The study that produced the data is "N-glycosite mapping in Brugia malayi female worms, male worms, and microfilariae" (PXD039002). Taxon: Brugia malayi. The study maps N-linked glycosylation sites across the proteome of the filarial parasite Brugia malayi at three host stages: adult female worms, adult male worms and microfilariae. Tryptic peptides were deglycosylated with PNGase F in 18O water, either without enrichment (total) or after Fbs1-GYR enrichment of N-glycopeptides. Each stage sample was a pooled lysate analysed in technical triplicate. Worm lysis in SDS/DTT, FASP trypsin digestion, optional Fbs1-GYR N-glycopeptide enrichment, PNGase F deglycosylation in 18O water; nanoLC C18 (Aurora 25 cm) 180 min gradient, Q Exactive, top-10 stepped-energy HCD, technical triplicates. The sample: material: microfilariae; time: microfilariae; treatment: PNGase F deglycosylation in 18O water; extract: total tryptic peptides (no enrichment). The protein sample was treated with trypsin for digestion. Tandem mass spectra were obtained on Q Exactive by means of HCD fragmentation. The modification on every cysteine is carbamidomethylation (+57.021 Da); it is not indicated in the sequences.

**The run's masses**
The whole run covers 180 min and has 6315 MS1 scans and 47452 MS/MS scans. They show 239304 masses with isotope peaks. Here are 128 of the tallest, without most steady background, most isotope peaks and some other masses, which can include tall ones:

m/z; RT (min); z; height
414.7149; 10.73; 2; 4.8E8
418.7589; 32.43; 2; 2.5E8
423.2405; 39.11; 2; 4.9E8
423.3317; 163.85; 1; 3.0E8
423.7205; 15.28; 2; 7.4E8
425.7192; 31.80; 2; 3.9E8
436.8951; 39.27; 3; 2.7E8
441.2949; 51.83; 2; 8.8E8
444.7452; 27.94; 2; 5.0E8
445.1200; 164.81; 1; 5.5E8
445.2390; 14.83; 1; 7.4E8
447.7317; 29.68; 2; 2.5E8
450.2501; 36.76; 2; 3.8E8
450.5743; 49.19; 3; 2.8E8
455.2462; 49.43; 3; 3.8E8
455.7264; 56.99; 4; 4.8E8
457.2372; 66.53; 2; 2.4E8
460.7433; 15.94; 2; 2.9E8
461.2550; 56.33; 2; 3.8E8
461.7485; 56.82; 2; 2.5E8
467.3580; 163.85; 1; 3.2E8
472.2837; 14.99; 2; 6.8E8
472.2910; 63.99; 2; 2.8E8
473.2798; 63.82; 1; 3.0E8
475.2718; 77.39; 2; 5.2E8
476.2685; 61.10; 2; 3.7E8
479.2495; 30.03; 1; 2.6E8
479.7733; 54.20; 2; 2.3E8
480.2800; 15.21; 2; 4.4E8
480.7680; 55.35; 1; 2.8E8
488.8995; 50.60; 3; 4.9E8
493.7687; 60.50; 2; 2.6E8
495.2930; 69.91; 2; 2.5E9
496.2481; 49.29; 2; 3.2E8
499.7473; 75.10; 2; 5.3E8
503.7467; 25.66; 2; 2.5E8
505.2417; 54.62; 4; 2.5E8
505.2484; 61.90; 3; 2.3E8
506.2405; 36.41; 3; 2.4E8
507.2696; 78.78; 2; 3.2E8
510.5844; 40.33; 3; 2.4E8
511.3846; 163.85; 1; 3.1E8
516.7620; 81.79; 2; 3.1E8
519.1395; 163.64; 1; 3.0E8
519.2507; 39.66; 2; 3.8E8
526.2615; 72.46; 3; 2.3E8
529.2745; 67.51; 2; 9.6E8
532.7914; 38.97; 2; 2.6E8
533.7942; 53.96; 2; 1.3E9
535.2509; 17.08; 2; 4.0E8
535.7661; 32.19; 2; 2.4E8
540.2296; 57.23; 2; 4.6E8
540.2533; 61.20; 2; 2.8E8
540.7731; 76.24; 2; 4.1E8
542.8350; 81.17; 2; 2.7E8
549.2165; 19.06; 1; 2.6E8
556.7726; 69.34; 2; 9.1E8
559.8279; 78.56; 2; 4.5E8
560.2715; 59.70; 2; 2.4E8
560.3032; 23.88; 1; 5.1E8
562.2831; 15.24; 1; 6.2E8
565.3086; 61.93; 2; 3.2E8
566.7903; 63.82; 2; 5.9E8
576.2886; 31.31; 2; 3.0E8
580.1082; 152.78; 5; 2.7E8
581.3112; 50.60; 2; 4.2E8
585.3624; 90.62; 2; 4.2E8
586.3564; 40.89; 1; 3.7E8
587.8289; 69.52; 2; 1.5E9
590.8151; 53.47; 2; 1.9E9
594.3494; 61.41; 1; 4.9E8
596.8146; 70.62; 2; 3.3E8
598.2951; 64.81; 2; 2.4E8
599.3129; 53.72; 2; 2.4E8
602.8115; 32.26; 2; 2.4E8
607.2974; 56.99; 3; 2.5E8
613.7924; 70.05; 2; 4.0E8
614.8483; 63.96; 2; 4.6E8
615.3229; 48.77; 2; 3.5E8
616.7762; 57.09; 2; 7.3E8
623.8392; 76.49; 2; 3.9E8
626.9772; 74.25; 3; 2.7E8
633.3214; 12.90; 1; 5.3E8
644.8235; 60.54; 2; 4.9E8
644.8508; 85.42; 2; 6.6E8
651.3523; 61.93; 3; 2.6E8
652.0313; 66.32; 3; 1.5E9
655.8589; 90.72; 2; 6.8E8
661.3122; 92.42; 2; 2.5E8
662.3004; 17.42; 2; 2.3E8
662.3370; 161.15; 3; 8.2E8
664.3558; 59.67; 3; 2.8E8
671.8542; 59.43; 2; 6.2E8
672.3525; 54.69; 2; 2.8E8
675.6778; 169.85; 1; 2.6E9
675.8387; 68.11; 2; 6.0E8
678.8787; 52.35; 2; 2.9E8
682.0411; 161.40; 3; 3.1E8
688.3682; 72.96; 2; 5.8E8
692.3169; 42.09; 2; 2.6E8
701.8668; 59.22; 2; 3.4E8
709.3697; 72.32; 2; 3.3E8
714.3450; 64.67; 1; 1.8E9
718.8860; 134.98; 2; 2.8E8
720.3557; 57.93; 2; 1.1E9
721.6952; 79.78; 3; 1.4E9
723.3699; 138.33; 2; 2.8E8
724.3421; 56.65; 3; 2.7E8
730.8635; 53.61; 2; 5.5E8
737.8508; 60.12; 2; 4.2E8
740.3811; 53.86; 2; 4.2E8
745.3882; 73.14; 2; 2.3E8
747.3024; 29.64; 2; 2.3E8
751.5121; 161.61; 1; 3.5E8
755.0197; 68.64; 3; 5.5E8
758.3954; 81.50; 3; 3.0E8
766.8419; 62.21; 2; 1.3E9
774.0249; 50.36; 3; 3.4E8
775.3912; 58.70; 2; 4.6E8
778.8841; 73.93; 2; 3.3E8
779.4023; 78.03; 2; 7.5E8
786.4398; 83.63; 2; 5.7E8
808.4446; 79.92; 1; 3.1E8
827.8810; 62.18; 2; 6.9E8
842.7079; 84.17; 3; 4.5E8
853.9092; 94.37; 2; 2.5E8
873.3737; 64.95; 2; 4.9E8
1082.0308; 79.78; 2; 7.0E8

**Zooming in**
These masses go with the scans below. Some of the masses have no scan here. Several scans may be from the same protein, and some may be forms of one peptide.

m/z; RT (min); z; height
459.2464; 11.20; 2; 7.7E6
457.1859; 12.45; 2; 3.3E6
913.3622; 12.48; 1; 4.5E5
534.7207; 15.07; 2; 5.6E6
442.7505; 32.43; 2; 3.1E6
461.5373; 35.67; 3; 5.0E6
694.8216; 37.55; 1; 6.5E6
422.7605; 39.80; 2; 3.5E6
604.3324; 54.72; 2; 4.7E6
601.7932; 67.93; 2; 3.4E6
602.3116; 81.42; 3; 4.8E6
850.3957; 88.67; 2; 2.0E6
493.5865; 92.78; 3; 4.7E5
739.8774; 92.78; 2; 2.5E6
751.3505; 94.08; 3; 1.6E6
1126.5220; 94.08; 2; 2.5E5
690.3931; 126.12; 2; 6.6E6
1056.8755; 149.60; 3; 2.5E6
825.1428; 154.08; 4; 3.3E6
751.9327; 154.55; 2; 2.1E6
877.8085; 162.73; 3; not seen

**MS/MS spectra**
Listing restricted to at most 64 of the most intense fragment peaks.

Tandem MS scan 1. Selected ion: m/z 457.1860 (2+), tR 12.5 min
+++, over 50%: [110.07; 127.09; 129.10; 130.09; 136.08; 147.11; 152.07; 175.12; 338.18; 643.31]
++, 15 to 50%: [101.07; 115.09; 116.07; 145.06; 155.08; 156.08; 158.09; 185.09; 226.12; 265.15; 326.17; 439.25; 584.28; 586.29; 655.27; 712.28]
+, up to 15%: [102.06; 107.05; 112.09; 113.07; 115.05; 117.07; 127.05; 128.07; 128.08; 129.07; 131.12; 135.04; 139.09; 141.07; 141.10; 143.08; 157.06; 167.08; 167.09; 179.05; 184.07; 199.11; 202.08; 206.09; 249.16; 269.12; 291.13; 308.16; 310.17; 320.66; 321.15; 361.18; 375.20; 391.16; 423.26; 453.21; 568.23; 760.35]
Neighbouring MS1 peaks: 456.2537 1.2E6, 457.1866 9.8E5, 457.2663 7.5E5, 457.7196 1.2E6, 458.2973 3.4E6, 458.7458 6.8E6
Candidates, best first:
- GGSGSDDYR (prob. 99%)
From: BMA-FUST-1, isoform d (Bma-fust-1, A0A1P6BUD3)
Identified fragments:
175.12 y_1
338.18 y_2
453.21 y_3
568.23 y_4
655.27 y_5
712.28 y_6
115.05 b_2
202.08 b_3
158.09 y_1-NH3
321.15 y_2-NH3
391.16 y_7-H2O 2+
184.07 b_3-H2O
112.09 Imm-R-NH3
136.08 Imm-Y

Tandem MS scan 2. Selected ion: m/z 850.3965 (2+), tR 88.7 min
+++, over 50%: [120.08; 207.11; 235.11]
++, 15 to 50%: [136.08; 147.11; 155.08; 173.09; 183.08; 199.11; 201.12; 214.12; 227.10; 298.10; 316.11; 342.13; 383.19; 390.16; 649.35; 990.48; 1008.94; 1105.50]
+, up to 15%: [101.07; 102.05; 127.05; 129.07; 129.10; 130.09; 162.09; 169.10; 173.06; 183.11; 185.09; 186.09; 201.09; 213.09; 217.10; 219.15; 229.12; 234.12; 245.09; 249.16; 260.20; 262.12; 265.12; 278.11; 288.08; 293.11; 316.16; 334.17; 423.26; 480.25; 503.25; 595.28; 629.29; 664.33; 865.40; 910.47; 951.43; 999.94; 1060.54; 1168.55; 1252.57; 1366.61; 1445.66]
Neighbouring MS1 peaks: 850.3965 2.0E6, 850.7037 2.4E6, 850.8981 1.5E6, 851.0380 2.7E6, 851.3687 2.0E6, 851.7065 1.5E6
Candidates, best first:
- SFVNFDPEDPEYIK (prob. 99%)
From: Adducin-related protein 1, putative (Bma-add-1, A0A4E9EQR4)
Identified fragments:
147.11 y_1
260.20 y_2
423.26 y_3
649.35 y_5
990.48 y_8
1105.50 y_9
1252.57 y_10
1366.61 y_11
235.11 b_2
334.17 b_3
595.28 b_5
129.10 y_1-H2O
130.09 y_1-NH3
217.10 b_2-H2O
316.16 b_3-H2O
207.11 a_2
185.09 int. DP-CO
199.11 int. PE-CO
213.09 int. DP
214.12 int. VN
227.10 int. PE
234.12 int. NF-CO
262.12 int. NF
265.12 int. EY-CO
293.11 int. EY
342.13 int. DPE
390.16 int. PEY
503.25 int. PEYI
102.05 Imm-E
120.08 Imm-F
136.08 Imm-Y

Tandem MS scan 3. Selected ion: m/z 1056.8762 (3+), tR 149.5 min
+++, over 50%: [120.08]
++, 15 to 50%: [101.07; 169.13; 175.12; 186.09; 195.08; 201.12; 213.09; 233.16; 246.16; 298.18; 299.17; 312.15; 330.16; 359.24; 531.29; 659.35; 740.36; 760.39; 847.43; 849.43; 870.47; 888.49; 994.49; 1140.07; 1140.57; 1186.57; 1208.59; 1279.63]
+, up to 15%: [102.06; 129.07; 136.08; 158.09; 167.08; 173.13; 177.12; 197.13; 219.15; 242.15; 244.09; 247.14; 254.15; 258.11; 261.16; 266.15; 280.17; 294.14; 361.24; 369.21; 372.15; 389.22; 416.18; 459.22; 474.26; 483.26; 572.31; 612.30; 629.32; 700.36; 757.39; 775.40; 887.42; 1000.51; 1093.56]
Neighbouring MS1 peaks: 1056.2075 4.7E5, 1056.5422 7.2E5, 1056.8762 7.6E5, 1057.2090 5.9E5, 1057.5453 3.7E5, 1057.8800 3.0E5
Candidates, best first:
- ETVFIQGIPVTANEQFIADVFSTQGDIAR as its M+2 isotope (prob. 98%)
From: BMA-FUST-1, isoform d (Bma-fust-1, A0A1P6BUD3)
Identified fragments:
175.12 y_1
246.16 y_2
359.24 y_3
474.26 y_4
531.29 y_5
266.15 y_5 2+
659.35 y_6
760.39 y_7
847.43 y_8
994.49 y_9
1093.56 y_10
1208.59 y_11
1279.63 y_12
1140.07 y_21 2+
330.16 b_3
775.40 b_7
888.49 b_8
158.09 y_1-NH3
213.09 b_2-H2O
312.15 b_3-H2O
459.22 b_4-H2O
572.31 b_5-H2O
700.36 b_6-H2O
757.39 b_7-H2O
870.47 b_8-H2O
102.06 a_1
169.13 int. PV-CO
173.13 int. TV-CO
186.09 int. QG
197.13 int. PV
201.12 int. TV
219.15 int. VF-CO
233.16 int. FI-CO
242.15 int. IQ
244.09 int. NE
247.14 int. VF
258.11 int. EQ
261.16 int. FI
280.17 int. PVT-H2O
298.18 int. PVT
299.17 int. IQG
369.21 int. PVTA
372.15 int. NEQ
389.22 int. FIQ
416.18 int. TANE
483.26 int. PVTAN
612.30 int. PVTANE
101.07 Imm-Q
120.08 Imm-F
1140.57 y_21 2+ isotope

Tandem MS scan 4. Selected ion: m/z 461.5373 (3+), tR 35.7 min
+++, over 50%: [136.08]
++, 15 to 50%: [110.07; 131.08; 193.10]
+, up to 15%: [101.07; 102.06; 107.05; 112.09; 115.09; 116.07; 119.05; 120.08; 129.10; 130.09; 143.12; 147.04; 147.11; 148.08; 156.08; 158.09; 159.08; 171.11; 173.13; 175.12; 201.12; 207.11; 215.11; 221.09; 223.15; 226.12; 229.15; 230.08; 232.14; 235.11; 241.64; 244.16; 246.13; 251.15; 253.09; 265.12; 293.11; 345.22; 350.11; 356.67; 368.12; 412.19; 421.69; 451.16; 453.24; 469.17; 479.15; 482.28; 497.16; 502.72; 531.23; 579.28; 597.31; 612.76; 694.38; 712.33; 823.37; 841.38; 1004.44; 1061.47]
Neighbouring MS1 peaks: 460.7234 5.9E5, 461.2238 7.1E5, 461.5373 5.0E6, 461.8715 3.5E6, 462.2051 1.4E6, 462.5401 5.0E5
Candidates, best first:
- SAYGYEDDHIGR (prob. 99%)
From: BMA-FUST-1, isoform d (Bma-fust-1, A0A1P6BUD3)
Identified fragments:
175.12 y_1
232.14 y_2
345.22 y_3
482.28 y_4
241.64 y_4 2+
597.31 y_5
712.33 y_6
356.67 y_6 2+
841.38 y_7
1004.44 y_8
502.72 y_8 2+
1061.47 y_9
531.23 y_9 2+
612.76 y_10 2+
159.08 b_2
158.09 y_1-NH3
215.11 y_2-NH3
823.37 y_7-H2O
412.19 y_7-H2O 2+
131.08 a_2
143.12 int. IG-CO
171.11 int. IG
193.10 int. YG-CO
207.11 int. AY-CO
221.09 int. YG
223.15 int. HI-CO
235.11 int. AY
251.15 int. HI
253.09 int. DH
265.12 int. YE-CO
293.11 int. YE
368.12 int. DDH
497.16 int. EDDH
102.06 Imm-E
110.07 Imm-H
112.09 Imm-R-NH3
136.08 Imm-Y

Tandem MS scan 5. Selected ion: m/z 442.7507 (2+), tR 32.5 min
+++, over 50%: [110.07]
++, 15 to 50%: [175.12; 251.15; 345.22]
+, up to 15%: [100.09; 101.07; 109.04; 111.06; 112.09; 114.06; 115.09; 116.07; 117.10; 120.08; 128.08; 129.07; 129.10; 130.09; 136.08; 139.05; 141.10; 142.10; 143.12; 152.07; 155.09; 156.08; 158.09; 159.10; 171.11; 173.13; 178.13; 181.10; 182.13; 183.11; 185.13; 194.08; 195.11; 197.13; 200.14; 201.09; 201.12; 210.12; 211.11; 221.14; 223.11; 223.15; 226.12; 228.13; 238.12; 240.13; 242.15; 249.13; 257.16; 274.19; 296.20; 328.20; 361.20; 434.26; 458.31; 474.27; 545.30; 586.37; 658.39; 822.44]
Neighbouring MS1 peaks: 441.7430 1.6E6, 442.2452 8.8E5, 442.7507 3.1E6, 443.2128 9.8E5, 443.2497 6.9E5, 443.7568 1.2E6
Candidates, best first:
- QKGPEAVR (prob. 85%)
From: Putative neurobeachin homolog (bma-sel-2, A0A0I9N702)
Identified fragments:
175.12 y_1
274.19 y_2
345.22 y_3
474.27 y_4
257.16 b_2
158.09 y_1-NH3
328.20 y_3-NH3
240.13 b_2-NH3
101.07 a_1
112.09 Imm-R-NH3

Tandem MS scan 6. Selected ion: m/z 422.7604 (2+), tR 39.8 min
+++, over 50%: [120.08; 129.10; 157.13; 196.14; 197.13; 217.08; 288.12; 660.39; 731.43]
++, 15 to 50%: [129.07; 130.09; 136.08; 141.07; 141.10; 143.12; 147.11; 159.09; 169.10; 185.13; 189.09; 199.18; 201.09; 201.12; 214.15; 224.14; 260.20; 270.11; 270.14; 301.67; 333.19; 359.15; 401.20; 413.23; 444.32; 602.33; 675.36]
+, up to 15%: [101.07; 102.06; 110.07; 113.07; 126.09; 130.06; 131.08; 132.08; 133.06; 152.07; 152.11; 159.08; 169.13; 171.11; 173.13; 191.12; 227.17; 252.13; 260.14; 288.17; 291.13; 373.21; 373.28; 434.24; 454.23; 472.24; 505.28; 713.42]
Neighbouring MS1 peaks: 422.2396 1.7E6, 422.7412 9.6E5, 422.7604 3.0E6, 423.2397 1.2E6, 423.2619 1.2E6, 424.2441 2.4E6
Candidates, best first:
- TGEIIALK (prob. 75%)
From: Cell division protein kinase 10, putative (Bm11420, A0A4E9F0H7), if the peptide is right
Identified fragments:
147.11 y_1
260.20 y_2
444.32 y_4
159.08 b_2
288.12 b_3
401.20 b_4
129.10 y_1-H2O
130.09 y_1-NH3
141.07 b_2-H2O
270.11 b_3-H2O
131.08 a_2
373.21 a_4
102.06 Imm-E

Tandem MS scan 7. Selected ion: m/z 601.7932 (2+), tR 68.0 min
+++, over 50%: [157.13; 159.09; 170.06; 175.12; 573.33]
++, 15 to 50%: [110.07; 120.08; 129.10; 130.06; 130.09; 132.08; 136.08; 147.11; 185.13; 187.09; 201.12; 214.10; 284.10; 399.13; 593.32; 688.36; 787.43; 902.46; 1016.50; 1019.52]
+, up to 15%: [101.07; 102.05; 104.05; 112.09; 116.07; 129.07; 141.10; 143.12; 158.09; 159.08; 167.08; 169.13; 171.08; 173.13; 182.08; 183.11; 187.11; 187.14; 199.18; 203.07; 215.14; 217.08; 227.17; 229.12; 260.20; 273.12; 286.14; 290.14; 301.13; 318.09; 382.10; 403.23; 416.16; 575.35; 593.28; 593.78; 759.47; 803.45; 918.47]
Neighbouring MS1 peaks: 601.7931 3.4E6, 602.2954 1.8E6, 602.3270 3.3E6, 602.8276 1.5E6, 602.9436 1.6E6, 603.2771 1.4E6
Candidates, best first:
- WNDVDGLIDR (prob. 99%)
From: ADP-ribose pyrophosphatase, mitochondrial, putative (Bma-ndx-6, A0A1P6BIJ7)
Identified fragments:
175.12 y_1
290.14 y_2
403.23 y_3
573.33 y_5
688.36 y_6
787.43 y_7
902.46 y_8
1016.50 y_9
301.13 b_2
416.16 b_3
158.09 y_1-NH3
273.12 y_2-NH3
284.10 b_2-NH3
399.13 b_3-NH3
286.14 int. DGL
112.09 Imm-R-NH3
159.09 Imm-W

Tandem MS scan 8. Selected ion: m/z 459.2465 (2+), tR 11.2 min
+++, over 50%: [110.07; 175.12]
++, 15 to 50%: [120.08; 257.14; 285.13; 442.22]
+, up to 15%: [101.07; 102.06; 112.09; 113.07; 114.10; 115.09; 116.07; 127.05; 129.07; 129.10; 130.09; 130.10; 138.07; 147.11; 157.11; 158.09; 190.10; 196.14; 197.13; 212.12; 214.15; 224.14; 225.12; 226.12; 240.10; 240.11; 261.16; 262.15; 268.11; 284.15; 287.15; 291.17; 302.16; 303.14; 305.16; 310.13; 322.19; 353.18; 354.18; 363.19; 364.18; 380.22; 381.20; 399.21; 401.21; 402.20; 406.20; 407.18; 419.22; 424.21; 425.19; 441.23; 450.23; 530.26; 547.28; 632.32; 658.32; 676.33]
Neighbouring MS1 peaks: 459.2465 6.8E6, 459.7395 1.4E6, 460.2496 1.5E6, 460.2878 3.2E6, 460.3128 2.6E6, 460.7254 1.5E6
Candidates, best first: unassigned

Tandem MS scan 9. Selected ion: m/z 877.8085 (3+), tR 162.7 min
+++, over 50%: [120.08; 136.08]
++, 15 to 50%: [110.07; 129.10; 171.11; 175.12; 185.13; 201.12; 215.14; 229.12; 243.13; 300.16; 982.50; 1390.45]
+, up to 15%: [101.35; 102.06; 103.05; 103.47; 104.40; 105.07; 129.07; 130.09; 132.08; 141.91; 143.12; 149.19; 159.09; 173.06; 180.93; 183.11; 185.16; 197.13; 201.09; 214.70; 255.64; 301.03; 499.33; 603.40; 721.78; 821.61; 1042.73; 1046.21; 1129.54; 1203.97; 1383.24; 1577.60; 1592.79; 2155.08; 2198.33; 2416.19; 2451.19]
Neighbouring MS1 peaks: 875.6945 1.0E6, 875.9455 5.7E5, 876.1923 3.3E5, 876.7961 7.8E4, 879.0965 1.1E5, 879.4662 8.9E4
Candidates, best first: none found

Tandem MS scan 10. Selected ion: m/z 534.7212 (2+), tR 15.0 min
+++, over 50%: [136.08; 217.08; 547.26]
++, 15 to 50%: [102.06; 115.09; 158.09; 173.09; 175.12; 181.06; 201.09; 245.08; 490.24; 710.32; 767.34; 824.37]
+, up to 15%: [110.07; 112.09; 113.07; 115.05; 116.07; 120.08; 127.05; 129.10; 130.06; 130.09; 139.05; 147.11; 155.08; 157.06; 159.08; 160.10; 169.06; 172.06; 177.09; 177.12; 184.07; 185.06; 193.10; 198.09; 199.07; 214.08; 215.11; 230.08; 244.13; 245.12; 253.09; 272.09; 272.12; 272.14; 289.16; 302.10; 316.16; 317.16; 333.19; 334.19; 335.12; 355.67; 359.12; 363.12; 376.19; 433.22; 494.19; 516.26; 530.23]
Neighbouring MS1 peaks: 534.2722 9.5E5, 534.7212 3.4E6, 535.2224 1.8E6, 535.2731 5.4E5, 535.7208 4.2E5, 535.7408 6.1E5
Candidates, best first:
- DEGGYGGGSGGR (prob. 99%)
From: BMA-FUST-1, isoform d (Bma-fust-1, A0A1P6BUD3)
Identified fragments:
175.12 y_1
289.16 y_3
376.19 y_4
433.22 y_5
490.24 y_6
547.26 y_7
710.32 y_8
355.67 y_8 2+
767.34 y_9
824.37 y_10
245.08 b_2
302.10 b_3
359.12 b_4
158.09 y_1-NH3
215.11 y_2-NH3
272.14 y_3-NH3
530.23 y_7-NH3
217.08 a_2
115.05 int. GG
102.06 Imm-E
112.09 Imm-R-NH3
136.08 Imm-Y

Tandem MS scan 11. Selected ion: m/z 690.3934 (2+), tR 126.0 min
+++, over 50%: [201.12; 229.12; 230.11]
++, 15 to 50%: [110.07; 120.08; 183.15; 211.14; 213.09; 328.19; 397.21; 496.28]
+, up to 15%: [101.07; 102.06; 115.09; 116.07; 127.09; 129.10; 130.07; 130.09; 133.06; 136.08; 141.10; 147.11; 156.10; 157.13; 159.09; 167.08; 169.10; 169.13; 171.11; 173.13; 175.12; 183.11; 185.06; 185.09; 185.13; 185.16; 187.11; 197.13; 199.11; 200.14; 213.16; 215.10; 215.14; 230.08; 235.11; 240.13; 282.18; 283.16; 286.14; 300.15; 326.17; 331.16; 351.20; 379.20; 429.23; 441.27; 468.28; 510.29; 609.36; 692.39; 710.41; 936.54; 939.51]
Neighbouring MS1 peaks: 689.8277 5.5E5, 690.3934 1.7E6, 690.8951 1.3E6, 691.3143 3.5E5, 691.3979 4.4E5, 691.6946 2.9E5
Candidates, best first:
- DIVIPLADVITPN (prob. 99%)
From: Pyridoxal kinase (Bma-pdxk-1, A0A4E9FG83)
Identified fragments:
133.06 y_1
230.11 y_2
331.16 y_3
939.51 y_9
229.12 b_2
328.19 b_3
441.27 b_4
936.54 b_9
213.09 y_2-NH3
201.12 a_2
157.13 int. LA-CO
171.11 int. TP-CO
183.15 int. IP-CO
185.13 int. LA
185.16 int. IV-CO
187.11 int. DV-CO
197.13 int. IT-H2O
199.11 int. TP
211.14 int. IP
213.16 int. IV
215.10 int. DV
215.14 int. IT
282.18 int. PLA
286.14 int. ADV
300.15 int. LAD
397.21 int. PLAD
429.23 int. DVIT
496.28 int. PLADV
609.36 int. PLADVI

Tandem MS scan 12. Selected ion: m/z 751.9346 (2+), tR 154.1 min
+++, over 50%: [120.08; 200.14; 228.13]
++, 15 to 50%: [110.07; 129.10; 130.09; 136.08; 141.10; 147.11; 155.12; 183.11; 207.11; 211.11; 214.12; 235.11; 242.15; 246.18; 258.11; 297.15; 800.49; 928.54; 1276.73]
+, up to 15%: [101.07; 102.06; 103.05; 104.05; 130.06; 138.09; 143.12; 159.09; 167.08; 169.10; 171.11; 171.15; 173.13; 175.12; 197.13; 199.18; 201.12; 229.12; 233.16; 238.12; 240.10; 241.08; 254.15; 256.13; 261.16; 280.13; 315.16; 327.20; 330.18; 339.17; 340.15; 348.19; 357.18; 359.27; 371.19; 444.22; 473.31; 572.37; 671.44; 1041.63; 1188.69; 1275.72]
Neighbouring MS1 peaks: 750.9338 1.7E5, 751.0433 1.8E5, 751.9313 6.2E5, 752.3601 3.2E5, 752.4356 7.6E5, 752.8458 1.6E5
Candidates, best first:
- NLSFLQEVVNIVK (prob. 99%)
From: Pyridoxal kinase (Bma-pdxk-1, A0A4E9FG83)
Identified fragments:
147.11 y_1
246.18 y_2
359.27 y_3
473.31 y_4
572.37 y_5
671.44 y_6
800.49 y_7
928.54 y_8
1041.63 y_9
1188.69 y_10
1275.72 y_11
228.13 b_2
315.16 b_3
129.10 y_1-H2O
130.09 y_1-NH3
211.11 b_2-NH3
297.15 b_3-H2O
444.22 b_4-H2O
200.14 a_2
173.13 int. LS-CO
183.11 int. LS-H2O
201.12 int. LS
207.11 int. SF-CO
214.12 int. VN
229.12 int. EV
233.16 int. FL-CO
235.11 int. SF
240.10 int. QE-H2O
242.15 int. LQ
258.11 int. QE
261.16 int. FL
327.20 int. VNI
330.18 int. LSF-H2O
339.17 int. QEV-H2O
348.19 int. LSF
357.18 int. QEV
371.19 int. LQE
101.07 Imm-Q
102.06 Imm-E
120.08 Imm-F
1276.73 y_11 isotope

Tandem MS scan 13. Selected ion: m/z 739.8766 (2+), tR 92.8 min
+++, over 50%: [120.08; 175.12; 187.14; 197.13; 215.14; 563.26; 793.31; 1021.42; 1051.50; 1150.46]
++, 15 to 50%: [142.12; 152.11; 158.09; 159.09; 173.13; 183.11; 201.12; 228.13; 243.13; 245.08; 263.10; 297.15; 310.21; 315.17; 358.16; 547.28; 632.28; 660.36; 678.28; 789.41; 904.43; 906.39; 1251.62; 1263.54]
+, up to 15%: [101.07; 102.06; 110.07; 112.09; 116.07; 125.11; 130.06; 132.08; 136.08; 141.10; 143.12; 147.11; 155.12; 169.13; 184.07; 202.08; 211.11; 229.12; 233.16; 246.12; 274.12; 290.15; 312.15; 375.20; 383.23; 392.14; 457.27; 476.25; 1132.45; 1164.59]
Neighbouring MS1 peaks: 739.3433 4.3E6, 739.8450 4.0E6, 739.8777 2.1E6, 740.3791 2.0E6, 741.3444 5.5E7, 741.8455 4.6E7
Candidates, best first:
- INSIFDEIATAER (prob. 99%)
From: Nuclear pore complex protein (bma-npp-5, A0A0K0JX13)
Identified fragments:
175.12 y_1
375.20 y_3
476.25 y_4
547.28 y_5
660.36 y_6
789.41 y_7
904.43 y_8
1051.50 y_9
1164.59 y_10
1251.62 y_11
228.13 b_2
315.17 b_3
158.09 y_1-NH3
211.11 b_2-NH3
297.15 b_3-H2O
358.16 int. DEI
392.14 int. FDE
102.06 Imm-E
112.09 Imm-R-NH3
120.08 Imm-F

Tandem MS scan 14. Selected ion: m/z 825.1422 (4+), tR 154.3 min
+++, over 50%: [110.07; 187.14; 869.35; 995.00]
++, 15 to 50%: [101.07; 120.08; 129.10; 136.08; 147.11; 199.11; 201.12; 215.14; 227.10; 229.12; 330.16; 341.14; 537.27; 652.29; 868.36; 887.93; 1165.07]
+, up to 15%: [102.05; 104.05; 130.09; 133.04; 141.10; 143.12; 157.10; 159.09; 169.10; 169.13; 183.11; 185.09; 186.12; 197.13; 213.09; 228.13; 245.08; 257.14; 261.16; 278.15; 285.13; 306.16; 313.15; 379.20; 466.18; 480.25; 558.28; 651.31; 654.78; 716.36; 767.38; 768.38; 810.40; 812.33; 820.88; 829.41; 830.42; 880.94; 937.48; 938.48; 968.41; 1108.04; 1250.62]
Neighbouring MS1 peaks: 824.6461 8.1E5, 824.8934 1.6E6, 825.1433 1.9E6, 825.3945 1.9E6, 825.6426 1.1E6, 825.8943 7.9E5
Candidates, best first: unknown

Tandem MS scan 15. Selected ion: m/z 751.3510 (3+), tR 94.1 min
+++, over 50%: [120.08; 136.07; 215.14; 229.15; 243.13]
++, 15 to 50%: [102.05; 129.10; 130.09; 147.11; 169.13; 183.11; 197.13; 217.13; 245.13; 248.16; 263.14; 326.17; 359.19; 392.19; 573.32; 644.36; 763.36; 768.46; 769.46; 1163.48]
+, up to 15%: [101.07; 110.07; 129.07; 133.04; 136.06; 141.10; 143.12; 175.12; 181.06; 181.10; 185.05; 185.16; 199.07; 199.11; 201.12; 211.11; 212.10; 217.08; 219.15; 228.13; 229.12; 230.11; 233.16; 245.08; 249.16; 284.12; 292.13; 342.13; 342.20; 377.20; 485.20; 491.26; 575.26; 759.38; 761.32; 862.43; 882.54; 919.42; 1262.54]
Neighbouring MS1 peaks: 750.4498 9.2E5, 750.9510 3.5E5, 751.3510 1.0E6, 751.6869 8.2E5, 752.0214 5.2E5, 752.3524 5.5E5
Candidates, best first:
- IEEPFFVQVDECDAPVETK (prob. 99%)
From: Uncharacterized protein (Bma-ppfr-2, A0A4E9EZ87)
Identified fragments:
147.11 y_1
248.16 y_2
377.20 y_3
573.32 y_5
644.36 y_6
759.38 y_7
919.42 y_8
1163.48 y_10
1262.54 y_11
243.13 b_2
763.36 b_6
862.43 b_7
129.10 y_1-H2O
130.09 y_1-NH3
359.19 y_3-H2O
215.14 a_2
284.12 int. DAP
326.17 int. PVE
392.19 int. PFF
491.26 int. PFFV
101.07 Imm-Q
102.05 Imm-E
120.08 Imm-F
133.04 Imm-C(cam)

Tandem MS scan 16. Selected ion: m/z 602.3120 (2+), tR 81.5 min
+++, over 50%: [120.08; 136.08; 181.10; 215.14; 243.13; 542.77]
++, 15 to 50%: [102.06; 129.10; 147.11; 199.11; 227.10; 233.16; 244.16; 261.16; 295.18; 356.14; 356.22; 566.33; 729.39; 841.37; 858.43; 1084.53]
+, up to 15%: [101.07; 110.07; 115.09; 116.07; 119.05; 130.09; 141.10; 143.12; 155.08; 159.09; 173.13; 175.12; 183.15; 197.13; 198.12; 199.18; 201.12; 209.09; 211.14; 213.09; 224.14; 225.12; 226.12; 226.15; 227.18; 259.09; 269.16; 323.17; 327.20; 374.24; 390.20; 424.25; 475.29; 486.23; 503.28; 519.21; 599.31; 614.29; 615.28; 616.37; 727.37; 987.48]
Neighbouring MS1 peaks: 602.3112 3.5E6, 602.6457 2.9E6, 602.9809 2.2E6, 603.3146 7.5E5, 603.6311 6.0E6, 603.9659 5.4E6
Candidates, best first:
- TIDKNELENK (prob. 55%)
- TFFRVYENK (prob. 10%)
From: Glycoside hydrolase family 38 central domain-containing protein (A0A8L7T530), if the peptide is right
Identified fragments (best match):
147.11 y_1
261.16 y_2
390.20 y_3
503.28 y_4
215.14 b_2
129.10 y_1-H2O
130.09 y_1-NH3
486.23 y_8-H2O 2+
197.13 b_2-H2O
102.06 Imm-E

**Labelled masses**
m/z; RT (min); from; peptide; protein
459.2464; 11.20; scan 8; unassigned; -
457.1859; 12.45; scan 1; GGSGSDDYR; Bma-fust-1
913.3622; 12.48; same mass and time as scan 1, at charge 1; GGSGSDDYR; Bma-fust-1
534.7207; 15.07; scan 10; DEGGYGGGSGGR; Bma-fust-1
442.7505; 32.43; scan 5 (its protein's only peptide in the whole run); QKGPEAVR; bma-sel-2 (rests on one peptide)
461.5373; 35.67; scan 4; SAYGYEDDHIGR; Bma-fust-1
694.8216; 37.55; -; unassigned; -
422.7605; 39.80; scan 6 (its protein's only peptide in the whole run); TGEIIALK (uncertain); Cell division protein kinase 10, putative (A0A4E9F0H7), if the peptide is right (rests on one peptide)
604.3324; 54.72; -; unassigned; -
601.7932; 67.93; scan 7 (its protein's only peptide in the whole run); WNDVDGLIDR; Bma-ndx-6 (rests on one peptide)
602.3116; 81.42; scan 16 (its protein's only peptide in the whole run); TIDKNELENK (uncertain); Glycoside hydrolase family 38 central domain-containing protein (A0A8L7T530), if the peptide is right (rests on one peptide)
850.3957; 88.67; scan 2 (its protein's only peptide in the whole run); SFVNFDPEDPEYIK; Bma-add-1 (rests on one peptide)
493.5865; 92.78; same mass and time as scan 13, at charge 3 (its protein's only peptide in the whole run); INSIFDEIATAER; bma-npp-5 (rests on one peptide)
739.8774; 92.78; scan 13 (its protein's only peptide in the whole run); INSIFDEIATAER; bma-npp-5 (rests on one peptide)
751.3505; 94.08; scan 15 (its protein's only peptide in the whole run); IEEPFFVQVDECDAPVETK; Bma-ppfr-2 (rests on one peptide)
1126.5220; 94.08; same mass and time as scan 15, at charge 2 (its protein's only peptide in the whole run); IEEPFFVQVDECDAPVETK; Bma-ppfr-2 (rests on one peptide)
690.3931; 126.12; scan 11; DIVIPLADVITPN; Bma-pdxk-1
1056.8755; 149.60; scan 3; ETVFIQGIPVTANEQFIADVFSTQGDIAR as its M+2 isotope; Bma-fust-1
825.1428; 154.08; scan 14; unassigned; -
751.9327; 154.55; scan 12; NLSFLQEVVNIVK; Bma-pdxk-1
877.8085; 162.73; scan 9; unassigned; -

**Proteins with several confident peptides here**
- Scans 1, 3, 4 and 10: 4 peptides of BMA-FUST-1, isoform d (Bma-fust-1, A0A1P6BUD3). These scans cover residues 146-157, 221-229, 268-296 and 397-408 of its 568 residues.
- Scans 11 and 12: 2 peptides of Pyridoxal kinase (Bma-pdxk-1, A0A4E9FG83). These scans cover residues 103-115 and 150-162 of its 319 residues.